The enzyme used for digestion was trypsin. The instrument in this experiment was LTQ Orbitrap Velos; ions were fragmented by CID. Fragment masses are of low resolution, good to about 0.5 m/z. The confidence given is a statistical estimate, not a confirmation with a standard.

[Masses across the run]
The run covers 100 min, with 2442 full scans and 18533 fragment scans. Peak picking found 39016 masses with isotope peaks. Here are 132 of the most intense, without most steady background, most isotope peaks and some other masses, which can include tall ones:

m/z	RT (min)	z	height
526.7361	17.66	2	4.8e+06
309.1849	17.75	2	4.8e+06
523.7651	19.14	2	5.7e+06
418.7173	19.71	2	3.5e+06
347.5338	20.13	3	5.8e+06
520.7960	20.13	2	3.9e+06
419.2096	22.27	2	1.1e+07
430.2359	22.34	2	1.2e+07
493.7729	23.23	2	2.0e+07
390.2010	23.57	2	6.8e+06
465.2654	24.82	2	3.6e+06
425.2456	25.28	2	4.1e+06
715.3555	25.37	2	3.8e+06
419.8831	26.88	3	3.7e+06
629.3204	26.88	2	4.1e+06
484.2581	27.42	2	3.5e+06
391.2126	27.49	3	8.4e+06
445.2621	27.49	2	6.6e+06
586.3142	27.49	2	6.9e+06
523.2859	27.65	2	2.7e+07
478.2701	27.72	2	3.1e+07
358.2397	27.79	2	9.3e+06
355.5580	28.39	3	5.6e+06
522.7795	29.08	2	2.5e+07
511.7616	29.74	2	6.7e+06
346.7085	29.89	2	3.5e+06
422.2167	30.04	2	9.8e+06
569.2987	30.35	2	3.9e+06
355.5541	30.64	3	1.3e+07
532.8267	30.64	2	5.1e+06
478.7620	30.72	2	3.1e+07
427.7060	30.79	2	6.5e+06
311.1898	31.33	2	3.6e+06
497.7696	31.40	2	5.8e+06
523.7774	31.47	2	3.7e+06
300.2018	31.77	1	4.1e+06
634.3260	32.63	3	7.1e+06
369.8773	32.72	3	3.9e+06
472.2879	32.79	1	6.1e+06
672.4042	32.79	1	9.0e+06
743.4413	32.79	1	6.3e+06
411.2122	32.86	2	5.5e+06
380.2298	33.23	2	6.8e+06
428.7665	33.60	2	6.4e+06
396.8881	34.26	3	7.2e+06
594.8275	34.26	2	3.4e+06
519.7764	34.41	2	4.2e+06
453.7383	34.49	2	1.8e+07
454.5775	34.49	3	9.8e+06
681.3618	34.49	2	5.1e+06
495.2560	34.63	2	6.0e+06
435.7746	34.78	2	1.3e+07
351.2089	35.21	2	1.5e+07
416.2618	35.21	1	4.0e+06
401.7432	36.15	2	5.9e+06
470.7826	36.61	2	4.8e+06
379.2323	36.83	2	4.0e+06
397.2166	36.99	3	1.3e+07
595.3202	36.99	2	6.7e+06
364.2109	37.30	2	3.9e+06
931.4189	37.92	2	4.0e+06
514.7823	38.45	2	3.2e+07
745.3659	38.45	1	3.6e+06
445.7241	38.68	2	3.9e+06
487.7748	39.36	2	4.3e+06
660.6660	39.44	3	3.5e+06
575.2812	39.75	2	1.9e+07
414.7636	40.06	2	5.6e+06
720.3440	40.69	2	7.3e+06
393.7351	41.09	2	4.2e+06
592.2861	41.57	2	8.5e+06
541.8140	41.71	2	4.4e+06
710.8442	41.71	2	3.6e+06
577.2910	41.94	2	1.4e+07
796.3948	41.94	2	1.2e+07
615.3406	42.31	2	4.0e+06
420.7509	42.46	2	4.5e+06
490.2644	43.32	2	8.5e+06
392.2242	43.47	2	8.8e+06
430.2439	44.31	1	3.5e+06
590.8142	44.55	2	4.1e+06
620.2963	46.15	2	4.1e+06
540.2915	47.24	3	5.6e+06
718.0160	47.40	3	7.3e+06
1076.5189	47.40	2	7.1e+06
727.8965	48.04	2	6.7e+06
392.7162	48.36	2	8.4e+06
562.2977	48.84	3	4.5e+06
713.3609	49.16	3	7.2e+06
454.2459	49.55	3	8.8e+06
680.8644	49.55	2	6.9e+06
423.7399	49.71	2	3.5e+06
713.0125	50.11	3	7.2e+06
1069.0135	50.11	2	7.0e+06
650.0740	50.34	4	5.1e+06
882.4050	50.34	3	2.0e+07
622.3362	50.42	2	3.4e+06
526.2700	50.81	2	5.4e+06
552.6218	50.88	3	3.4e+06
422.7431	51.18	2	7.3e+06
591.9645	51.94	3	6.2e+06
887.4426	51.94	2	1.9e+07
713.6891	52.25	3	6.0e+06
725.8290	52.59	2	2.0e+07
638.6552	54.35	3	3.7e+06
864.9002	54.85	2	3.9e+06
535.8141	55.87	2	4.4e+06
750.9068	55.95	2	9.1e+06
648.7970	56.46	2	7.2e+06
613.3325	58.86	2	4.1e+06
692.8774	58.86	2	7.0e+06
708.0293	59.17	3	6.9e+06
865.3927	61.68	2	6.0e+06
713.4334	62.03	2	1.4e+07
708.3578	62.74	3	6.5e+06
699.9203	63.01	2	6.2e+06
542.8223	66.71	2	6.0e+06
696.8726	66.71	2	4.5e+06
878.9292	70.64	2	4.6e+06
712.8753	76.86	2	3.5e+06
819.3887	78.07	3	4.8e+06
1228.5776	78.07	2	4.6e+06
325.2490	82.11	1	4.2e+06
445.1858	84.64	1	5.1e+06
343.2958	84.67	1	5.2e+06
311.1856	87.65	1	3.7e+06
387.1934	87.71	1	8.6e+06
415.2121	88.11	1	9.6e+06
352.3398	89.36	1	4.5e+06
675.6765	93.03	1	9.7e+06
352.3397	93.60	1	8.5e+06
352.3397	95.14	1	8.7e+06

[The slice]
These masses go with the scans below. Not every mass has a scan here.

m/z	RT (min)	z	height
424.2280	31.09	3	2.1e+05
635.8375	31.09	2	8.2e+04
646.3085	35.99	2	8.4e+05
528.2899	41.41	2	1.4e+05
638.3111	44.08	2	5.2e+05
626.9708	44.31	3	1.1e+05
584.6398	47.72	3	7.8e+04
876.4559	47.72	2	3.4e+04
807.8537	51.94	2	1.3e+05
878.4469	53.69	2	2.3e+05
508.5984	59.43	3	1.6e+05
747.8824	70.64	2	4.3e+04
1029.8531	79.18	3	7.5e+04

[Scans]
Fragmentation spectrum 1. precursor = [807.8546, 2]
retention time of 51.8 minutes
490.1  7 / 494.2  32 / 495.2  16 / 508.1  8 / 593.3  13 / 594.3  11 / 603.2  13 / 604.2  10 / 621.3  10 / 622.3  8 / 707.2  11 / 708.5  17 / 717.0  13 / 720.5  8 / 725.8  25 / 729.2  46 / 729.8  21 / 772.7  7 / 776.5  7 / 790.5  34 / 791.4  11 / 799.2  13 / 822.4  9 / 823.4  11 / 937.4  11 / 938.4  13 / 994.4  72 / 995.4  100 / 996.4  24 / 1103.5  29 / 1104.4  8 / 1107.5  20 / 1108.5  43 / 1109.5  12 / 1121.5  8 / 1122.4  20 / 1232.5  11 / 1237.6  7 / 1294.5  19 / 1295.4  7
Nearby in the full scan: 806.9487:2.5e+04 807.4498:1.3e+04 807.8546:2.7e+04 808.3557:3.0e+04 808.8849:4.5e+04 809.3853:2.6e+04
Hits:
- ASYGEIGDDNVGDRF, 0.99
Peaks accounted for:
490.1  7 (b_5-H2O+) / 494.2  32 (y_4+) / 495.2  16 (?) / 508.1  8 (b_5+) / 593.3  13 (y_5+) / 594.3  11 (?) / 603.2  13 (b_6-H2O+) / 604.2  10 (?) / 621.3  10 (b_6+) / 622.3  8 (?) / 707.2  11 (y_6+) / 708.5  17 (?) / 717.0  13 (?) / 720.5  8 (?) / 725.8  25 (?) / 729.2  46 (y_13++) / 729.8  21 (?) / 772.7  7 (y_14++) / 776.5  7 (?) / 790.5  34 (?) / 791.4  11 (?) / 799.2  13 (parent-H2O++) / 822.4  9 (y_7+) / 823.4  11 (?) / 937.4  11 (y_8+) / 938.4  13 (?) / 994.4  72 (y_9+) / 995.4  100 (?) / 996.4  24 (?) / 1103.5  29 (b_11-H2O+) / 1104.4  8 (?) / 1107.5  20 (y_10+) / 1108.5  43 (?) / 1109.5  12 (?) / 1121.5  8 (b_11+) / 1122.4  20 (?) / 1232.5  11 (?) / 1237.6  7 (?) / 1294.5  19 (?) / 1295.4  7 (?)

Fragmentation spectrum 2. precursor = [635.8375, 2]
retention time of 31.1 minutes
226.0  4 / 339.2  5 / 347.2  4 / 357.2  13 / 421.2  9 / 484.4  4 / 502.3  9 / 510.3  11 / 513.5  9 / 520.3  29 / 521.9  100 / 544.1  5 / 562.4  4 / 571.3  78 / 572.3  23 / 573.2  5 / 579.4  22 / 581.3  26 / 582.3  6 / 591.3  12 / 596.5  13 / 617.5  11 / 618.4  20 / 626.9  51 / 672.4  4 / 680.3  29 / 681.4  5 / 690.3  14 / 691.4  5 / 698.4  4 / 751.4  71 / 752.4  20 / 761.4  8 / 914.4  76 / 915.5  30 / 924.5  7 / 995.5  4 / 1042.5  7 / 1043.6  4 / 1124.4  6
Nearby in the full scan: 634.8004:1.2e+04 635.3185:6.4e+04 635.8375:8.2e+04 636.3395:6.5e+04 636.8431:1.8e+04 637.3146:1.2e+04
Hits:
- LDKYAVAYAEK, 0.99
Peaks accounted for:
226.0  4 (?) / 339.2  5 (b_3-H2O+) / 347.2  4 (y_3+) / 357.2  13 (b_3+) / 421.2  9 (?) / 484.4  4 (?) / 502.3  9 (b_4-H2O+) / 510.3  11 (y_4+) / 513.5  9 (?) / 520.3  29 (b_4+) / 521.9  100 (y_9++) / 544.1  5 (?) / 562.4  4 (?) / 571.3  78 (?) / 572.3  23 (?) / 573.2  5 (?) / 579.4  22 (y_10++) / 581.3  26 (y_5+) / 582.3  6 (y_5+ iso1) / 591.3  12 (b_5+) / 596.5  13 (?) / 617.5  11 (?) / 618.4  20 (?) / 626.9  51 (parent-H2O++) / 672.4  4 (b_6-H2O+) / 680.3  29 (y_6+) / 681.4  5 (y_6+ iso1) / 690.3  14 (b_6+) / 691.4  5 (b_6+ iso1) / 698.4  4 (?) / 751.4  71 (y_7+) / 752.4  20 (y_7+ iso1) / 761.4  8 (b_7+) / 914.4  76 (y_8+) / 915.5  30 (y_8+ iso1) / 924.5  7 (b_8+) / 995.5  4 (b_9+) / 1042.5  7 (y_9+) / 1043.6  4 (y_9+ iso1) / 1124.4  6 (b_10+)

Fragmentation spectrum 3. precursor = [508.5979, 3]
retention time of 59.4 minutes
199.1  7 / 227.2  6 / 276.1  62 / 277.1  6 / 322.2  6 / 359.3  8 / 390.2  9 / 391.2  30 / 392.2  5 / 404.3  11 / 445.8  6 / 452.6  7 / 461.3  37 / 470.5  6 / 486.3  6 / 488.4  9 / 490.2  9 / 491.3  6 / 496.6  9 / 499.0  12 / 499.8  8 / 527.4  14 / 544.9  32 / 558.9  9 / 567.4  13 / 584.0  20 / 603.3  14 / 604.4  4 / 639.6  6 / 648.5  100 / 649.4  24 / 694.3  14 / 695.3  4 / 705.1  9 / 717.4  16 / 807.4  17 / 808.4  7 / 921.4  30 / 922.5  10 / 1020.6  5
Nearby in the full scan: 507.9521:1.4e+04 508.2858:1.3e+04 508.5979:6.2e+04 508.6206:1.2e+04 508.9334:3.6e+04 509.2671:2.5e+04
Hits:
- DGAHVDVLNVIDTR, 0.99
Peaks accounted for:
199.1  7 (?) / 227.2  6 (?) / 276.1  62 (y_2+) / 277.1  6 (?) / 322.2  6 (?) / 359.3  8 (y_6++) / 390.2  9 (?) / 391.2  30 (y_3+) / 392.2  5 (y_3+ iso1) / 404.3  11 (b_8++) / 445.8  6 (?) / 452.6  7 (?) / 461.3  37 (b_9++) / 470.5  6 (y_13+++) / 486.3  6 (y_4-H2O+) / 488.4  9 (?) / 490.2  9 (?) / 491.3  6 (?) / 496.6  9 (?) / 499.0  12 (?) / 499.8  8 (?) / 527.4  14 (?) / 544.9  32 (?) / 558.9  9 (?) / 567.4  13 (b_11++) / 584.0  20 (?) / 603.3  14 (y_5+) / 604.4  4 (y_5+ iso1) / 639.6  6 (?) / 648.5  100 (?) / 649.4  24 (?) / 694.3  14 (b_7+) / 695.3  4 (b_7+ iso1) / 705.1  9 (y_13++) / 717.4  16 (y_6+) / 807.4  17 (b_8+) / 808.4  7 (b_8+ iso1) / 921.4  30 (b_9+) / 922.5  10 (b_9+ iso1) / 1020.6  5 (b_10+)

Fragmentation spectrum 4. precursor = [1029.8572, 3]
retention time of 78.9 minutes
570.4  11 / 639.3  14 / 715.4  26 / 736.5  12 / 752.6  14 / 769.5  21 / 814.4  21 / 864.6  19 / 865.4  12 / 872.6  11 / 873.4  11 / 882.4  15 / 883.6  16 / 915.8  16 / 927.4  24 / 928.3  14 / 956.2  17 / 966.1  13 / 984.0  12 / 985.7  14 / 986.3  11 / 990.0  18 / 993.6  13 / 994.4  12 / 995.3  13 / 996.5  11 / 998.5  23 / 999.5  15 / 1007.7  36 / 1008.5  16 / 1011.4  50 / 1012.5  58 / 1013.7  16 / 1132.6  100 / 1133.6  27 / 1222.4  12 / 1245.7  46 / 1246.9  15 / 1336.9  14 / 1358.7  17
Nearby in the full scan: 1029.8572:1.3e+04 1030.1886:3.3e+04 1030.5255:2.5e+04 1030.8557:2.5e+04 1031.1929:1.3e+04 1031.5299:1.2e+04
Hits: none found

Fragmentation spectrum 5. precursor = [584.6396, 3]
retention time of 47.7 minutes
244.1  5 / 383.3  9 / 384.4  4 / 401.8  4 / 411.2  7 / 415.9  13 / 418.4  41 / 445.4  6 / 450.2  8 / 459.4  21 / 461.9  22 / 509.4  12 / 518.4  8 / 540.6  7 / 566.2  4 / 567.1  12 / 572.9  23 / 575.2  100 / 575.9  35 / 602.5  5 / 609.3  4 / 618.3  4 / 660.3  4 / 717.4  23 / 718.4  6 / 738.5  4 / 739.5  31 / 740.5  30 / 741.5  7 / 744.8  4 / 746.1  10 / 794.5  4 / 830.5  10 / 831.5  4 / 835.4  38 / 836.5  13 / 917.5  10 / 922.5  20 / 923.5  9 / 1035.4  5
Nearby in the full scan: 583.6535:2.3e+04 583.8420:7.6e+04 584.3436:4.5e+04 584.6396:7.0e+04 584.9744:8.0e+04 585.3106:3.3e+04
Hits:
- DKSTVSVLSPEVYAEK, 0.90
Peaks accounted for:
244.1  5 (b_2+) / 383.3  9 (?) / 384.4  4 (?) / 401.8  4 (?) / 411.2  7 (?) / 415.9  13 (b_8++) / 418.4  41 (y_7++) / 445.4  6 (?) / 450.2  8 (?) / 459.4  21 (b_9++) / 461.9  22 (y_8++) / 509.4  12 (y_9-H2O++) / 518.4  8 (y_9++) / 540.6  7 (?) / 566.2  4 (?) / 567.1  12 (?) / 572.9  23 (?) / 575.2  100 (?) / 575.9  35 (?) / 602.5  5 (?) / 609.3  4 (y_5+) / 618.3  4 (b_6+) / 660.3  4 (?) / 717.4  23 (b_7+) / 718.4  6 (b_7+ iso1) / 738.5  4 (y_6+) / 739.5  31 (?) / 740.5  30 (?) / 741.5  7 (?) / 744.8  4 (?) / 746.1  10 (y_14-H2O++) / 794.5  4 (b_15-H2O++) / 830.5  10 (b_8+) / 831.5  4 (b_8+ iso1) / 835.4  38 (y_7+) / 836.5  13 (y_7+ iso1) / 917.5  10 (b_9+) / 922.5  20 (y_8+) / 923.5  9 (y_8+ iso1) / 1035.4  5 (y_9+)

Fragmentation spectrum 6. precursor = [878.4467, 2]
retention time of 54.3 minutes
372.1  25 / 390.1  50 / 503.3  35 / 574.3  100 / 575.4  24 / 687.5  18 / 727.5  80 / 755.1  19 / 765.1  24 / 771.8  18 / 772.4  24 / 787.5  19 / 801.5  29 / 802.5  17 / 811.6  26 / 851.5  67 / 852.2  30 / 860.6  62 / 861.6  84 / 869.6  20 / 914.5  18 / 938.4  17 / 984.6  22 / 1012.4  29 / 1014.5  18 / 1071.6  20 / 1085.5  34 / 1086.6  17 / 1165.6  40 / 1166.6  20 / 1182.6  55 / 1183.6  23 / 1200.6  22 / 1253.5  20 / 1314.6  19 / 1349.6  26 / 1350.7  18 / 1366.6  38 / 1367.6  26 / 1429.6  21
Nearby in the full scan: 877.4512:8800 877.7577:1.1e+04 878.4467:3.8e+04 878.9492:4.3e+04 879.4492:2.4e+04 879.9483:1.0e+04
Hits:
- VNIDNDGNLNIAIENK, 0.99
Peaks accounted for:
372.1  25 (y_3-H2O+) / 390.1  50 (y_3+) / 503.3  35 (y_4+) / 574.3  100 (y_5+) / 575.4  24 (y_5+ iso1) / 687.5  18 (y_6+) / 727.5  80 (?) / 755.1  19 (?) / 765.1  24 (?) / 771.8  18 (y_14++) / 772.4  24 (?) / 787.5  19 (?) / 801.5  29 (y_7+) / 802.5  17 (y_7+ iso1) / 811.6  26 (?) / 851.5  67 (?) / 852.2  30 (?) / 860.6  62 (?) / 861.6  84 (?) / 869.6  20 (parent-H2O++) / 914.5  18 (y_8+) / 938.4  17 (b_9-NH3+) / 984.6  22 (?) / 1012.4  29 (?) / 1014.5  18 (?) / 1071.6  20 (?) / 1085.5  34 (y_10+) / 1086.6  17 (y_10+ iso1) / 1165.6  40 (b_11-NH3+) / 1166.6  20 (b_11-NH3+ iso1) / 1182.6  55 (b_11+) / 1183.6  23 (?) / 1200.6  22 (y_11+) / 1253.5  20 (b_12+) / 1314.6  19 (y_12+) / 1349.6  26 (b_13-NH3+) / 1350.7  18 (b_13-NH3+ iso1) / 1366.6  38 (b_13+) / 1367.6  26 (b_13+ iso1) / 1429.6  21 (y_13+)

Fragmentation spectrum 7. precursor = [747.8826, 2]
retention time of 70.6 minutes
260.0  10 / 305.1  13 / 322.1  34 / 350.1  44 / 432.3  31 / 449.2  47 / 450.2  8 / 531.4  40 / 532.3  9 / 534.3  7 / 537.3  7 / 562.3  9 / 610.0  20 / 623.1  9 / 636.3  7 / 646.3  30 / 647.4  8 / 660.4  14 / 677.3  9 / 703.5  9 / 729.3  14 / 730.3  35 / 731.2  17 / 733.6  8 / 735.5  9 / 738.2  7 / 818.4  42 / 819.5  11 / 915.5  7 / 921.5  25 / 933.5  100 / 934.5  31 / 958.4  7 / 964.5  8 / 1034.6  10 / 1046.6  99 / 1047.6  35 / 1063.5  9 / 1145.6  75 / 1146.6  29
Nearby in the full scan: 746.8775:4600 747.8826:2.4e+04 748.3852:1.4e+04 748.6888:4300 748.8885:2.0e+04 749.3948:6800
Hits:
- WYVIDATDVSLGR, 0.99
Peaks accounted for:
260.0  10 (?) / 305.1  13 (?) / 322.1  34 (a_2+) / 350.1  44 (b_2+) / 432.3  31 (y_4+) / 449.2  47 (b_3+) / 450.2  8 (b_3+ iso1) / 531.4  40 (y_5+) / 532.3  9 (y_5+ iso1) / 534.3  7 (a_4+) / 537.3  7 (?) / 562.3  9 (b_4+) / 610.0  20 (?) / 623.1  9 (?) / 636.3  7 (?) / 646.3  30 (y_6+) / 647.4  8 (y_6+ iso1) / 660.4  14 (?) / 677.3  9 (b_5+) / 703.5  9 (?) / 729.3  14 (y_7-H2O+) / 730.3  35 (b_6-H2O+ or y_7-NH3+) / 731.2  17 (?) / 733.6  8 (?) / 735.5  9 (?) / 738.2  7 (?) / 818.4  42 (y_8+) / 819.5  11 (y_8+ iso1) / 915.5  7 (y_9-H2O+) / 921.5  25 (?) / 933.5  100 (y_9+) / 934.5  31 (y_9+ iso1) / 958.4  7 (?) / 964.5  8 (b_8+) / 1034.6  10 (?) / 1046.6  99 (y_10+) / 1047.6  35 (y_10+ iso1) / 1063.5  9 (b_9+) / 1145.6  75 (y_11+) / 1146.6  29 (y_11+ iso1)

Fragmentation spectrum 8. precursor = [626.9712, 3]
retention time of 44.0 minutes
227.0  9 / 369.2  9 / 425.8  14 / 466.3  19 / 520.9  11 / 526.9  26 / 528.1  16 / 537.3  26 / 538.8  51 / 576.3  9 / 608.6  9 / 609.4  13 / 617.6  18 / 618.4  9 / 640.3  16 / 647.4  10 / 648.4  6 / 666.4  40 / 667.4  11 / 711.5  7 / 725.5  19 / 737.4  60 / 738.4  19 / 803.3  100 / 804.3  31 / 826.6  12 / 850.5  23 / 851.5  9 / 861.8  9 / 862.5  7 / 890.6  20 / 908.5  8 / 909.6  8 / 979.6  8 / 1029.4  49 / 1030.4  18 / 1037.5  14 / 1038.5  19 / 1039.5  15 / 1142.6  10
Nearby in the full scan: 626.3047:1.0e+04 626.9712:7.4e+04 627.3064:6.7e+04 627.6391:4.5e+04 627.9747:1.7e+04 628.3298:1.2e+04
Hits:
- (pyro)-QADREGYPEIAEAYKR, 0.99
Peaks accounted for:
227.0  9 (?) / 369.2  9 (y_6++) / 425.8  14 (y_7++) / 466.3  19 (y_3+) / 520.9  11 (?) / 526.9  26 (?) / 528.1  16 (y_13+++) / 537.3  26 (y_4+) / 538.8  51 (y_9++) / 576.3  9 (?) / 608.6  9 (?) / 609.4  13 (?) / 617.6  18 (?) / 618.4  9 (?) / 640.3  16 (b_6+) / 647.4  10 (?) / 648.4  6 (?) / 666.4  40 (y_5+) / 667.4  11 (y_5+ iso1) / 711.5  7 (?) / 725.5  19 (?) / 737.4  60 (y_6+) / 738.4  19 (y_6+ iso1) / 803.3  100 (b_7+) / 804.3  31 (b_7+ iso1) / 826.6  12 (?) / 850.5  23 (y_7+) / 851.5  9 (y_7+ iso1) / 861.8  9 (?) / 862.5  7 (?) / 890.6  20 (?) / 908.5  8 (?) / 909.6  8 (?) / 979.6  8 (y_8+) / 1029.4  49 (b_9+) / 1030.4  18 (b_9+ iso1) / 1037.5  14 (?) / 1038.5  19 (?) / 1039.5  15 (?) / 1142.6  10 (b_10+)

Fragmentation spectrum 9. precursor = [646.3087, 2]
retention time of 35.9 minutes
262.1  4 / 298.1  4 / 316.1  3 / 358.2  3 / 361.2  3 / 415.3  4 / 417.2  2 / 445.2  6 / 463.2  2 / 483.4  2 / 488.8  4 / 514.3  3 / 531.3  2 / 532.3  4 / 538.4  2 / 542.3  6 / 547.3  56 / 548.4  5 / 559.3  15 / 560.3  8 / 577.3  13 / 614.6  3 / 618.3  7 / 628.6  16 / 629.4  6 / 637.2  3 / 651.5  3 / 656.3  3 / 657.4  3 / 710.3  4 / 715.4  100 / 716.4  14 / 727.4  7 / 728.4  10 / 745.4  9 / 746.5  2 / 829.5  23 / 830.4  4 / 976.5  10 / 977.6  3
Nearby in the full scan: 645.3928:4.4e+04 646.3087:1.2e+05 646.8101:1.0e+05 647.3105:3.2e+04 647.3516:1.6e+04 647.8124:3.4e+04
Hits:
- ESVFNPAPQM(ox)R, 0.99
Peaks accounted for:
262.1  4 (?) / 298.1  4 (b_3-H2O+) / 316.1  3 (b_3+) / 358.2  3 (y_6++) / 361.2  3 (?) / 415.3  4 (y_7++) / 417.2  2 (?) / 445.2  6 (b_4-H2O+) / 463.2  2 (b_4+) / 483.4  2 (?) / 488.8  4 (y_8++) / 514.3  3 (?) / 531.3  2 (?) / 532.3  4 (?) / 538.4  2 (y_9++) / 542.3  6 (?) / 547.3  56 (y_4+) / 548.4  5 (y_4+ iso1) / 559.3  15 (b_5-H2O+) / 560.3  8 (?) / 577.3  13 (b_5+) / 614.6  3 (?) / 618.3  7 (y_5+) / 628.6  16 (?) / 629.4  6 (?) / 637.2  3 (?) / 651.5  3 (?) / 656.3  3 (b_6-H2O+) / 657.4  3 (?) / 710.3  4 (?) / 715.4  100 (y_6+) / 716.4  14 (y_6+ iso1) / 727.4  7 (b_7-H2O+) / 728.4  10 (b_7-NH3+) / 745.4  9 (b_7+) / 746.5  2 (b_7+ iso1) / 829.5  23 (y_7+) / 830.4  4 (y_7+ iso1) / 976.5  10 (y_8+) / 977.6  3 (y_8+ iso1)

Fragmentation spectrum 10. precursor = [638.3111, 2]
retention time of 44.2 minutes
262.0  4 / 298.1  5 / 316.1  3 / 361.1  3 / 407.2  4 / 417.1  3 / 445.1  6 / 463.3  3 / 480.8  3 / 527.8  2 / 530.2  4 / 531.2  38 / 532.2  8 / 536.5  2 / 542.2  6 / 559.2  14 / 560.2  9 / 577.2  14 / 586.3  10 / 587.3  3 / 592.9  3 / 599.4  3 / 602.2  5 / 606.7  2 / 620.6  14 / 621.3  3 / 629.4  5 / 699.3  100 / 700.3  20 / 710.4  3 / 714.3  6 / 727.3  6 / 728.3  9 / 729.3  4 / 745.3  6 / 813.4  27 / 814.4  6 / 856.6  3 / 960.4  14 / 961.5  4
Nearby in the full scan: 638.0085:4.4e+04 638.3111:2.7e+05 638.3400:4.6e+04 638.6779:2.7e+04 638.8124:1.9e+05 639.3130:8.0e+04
Compared with scan 9, this peptide measures about 16.00 Da lighter. Recurring here: that scan's b_3+, b_4+, b_5+ and b_7+. Moved by the same mass, divided by the ion's charge: that scan's y_4+ to 531.2, y_5+ to 602.2, y_6+ to 699.3, y_7+ to 813.4, y_7++ to 407.2.
Hits:
- ESVFNPAPQMR, 0.99
Peaks accounted for:
262.0  4 (?) / 298.1  5 (b_3-H2O+) / 316.1  3 (b_3+) / 361.1  3 (?) / 407.2  4 (y_7++) / 417.1  3 (y_3-NH3+) / 445.1  6 (b_4-H2O+) / 463.3  3 (b_4+) / 480.8  3 (y_8++) / 527.8  2 (?) / 530.2  4 (?) / 531.2  38 (y_4+) / 532.2  8 (y_4+ iso1) / 536.5  2 (?) / 542.2  6 (?) / 559.2  14 (b_5-H2O+) / 560.2  9 (?) / 577.2  14 (b_5+) / 586.3  10 (?) / 587.3  3 (?) / 592.9  3 (?) / 599.4  3 (?) / 602.2  5 (y_5+) / 606.7  2 (?) / 620.6  14 (?) / 621.3  3 (?) / 629.4  5 (parent-H2O++) / 699.3  100 (y_6+) / 700.3  20 (y_6+ iso1) / 710.4  3 (?) / 714.3  6 (?) / 727.3  6 (b_7-H2O+) / 728.3  9 (b_7-NH3+) / 729.3  4 (b_7-NH3+ iso1) / 745.3  6 (b_7+) / 813.4  27 (y_7+) / 814.4  6 (?) / 856.6  3 (?) / 960.4  14 (y_8+) / 961.5  4 (y_8+ iso1)

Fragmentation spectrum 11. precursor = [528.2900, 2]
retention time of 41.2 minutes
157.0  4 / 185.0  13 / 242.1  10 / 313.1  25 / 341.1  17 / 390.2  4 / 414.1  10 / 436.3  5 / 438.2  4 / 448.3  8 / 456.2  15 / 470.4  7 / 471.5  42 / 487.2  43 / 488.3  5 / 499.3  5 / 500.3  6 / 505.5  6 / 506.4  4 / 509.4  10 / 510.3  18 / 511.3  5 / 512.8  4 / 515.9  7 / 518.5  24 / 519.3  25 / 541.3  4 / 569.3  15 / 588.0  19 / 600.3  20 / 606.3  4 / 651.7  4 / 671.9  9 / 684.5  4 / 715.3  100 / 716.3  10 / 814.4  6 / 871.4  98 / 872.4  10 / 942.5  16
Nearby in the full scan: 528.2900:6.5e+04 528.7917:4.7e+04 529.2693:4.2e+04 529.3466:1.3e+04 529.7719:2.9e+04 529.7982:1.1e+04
Hits:
- IAGVDIPNEK, 0.99
Peaks accounted for:
157.0  4 (a_2+) / 185.0  13 (b_2+) / 242.1  10 (b_3+) / 313.1  25 (a_4+) / 341.1  17 (b_4+) / 390.2  4 (y_3+) / 414.1  10 (?) / 436.3  5 (y_8++) / 438.2  4 (b_5-H2O+) / 448.3  8 (?) / 456.2  15 (b_5+) / 470.4  7 (?) / 471.5  42 (y_9++) / 487.2  43 (y_4+) / 488.3  5 (y_4+ iso1) / 499.3  5 (?) / 500.3  6 (?) / 505.5  6 (?) / 506.4  4 (?) / 509.4  10 (?) / 510.3  18 (?) / 511.3  5 (?) / 512.8  4 (?) / 515.9  7 (?) / 518.5  24 (?) / 519.3  25 (parent-H2O++) / 541.3  4 (a_6+) / 569.3  15 (b_6+) / 588.0  19 (?) / 600.3  20 (y_5+) / 606.3  4 (?) / 651.7  4 (?) / 671.9  9 (?) / 684.5  4 (?) / 715.3  100 (y_6+) / 716.3  10 (y_6+ iso1) / 814.4  6 (y_7+) / 871.4  98 (y_8+) / 872.4  10 (y_8+ iso1) / 942.5  16 (y_9+)

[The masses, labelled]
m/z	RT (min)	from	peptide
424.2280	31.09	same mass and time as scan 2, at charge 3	LDKYAVAYAEK
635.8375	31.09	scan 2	LDKYAVAYAEK
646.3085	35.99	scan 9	ESVFNPAPQM(ox)R
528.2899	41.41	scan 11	IAGVDIPNEK
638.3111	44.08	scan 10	ESVFNPAPQMR
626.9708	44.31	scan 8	(pyro)-QADREGYPEIAEAYKR
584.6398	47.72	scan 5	DKSTVSVLSPEVYAEK
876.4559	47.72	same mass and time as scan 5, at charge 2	DKSTVSVLSPEVYAEK
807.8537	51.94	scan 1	ASYGEIGDDNVGDRF
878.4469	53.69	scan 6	VNIDNDGNLNIAIENK
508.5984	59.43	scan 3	DGAHVDVLNVIDTR
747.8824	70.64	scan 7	WYVIDATDVSLGR
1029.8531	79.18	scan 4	unassigned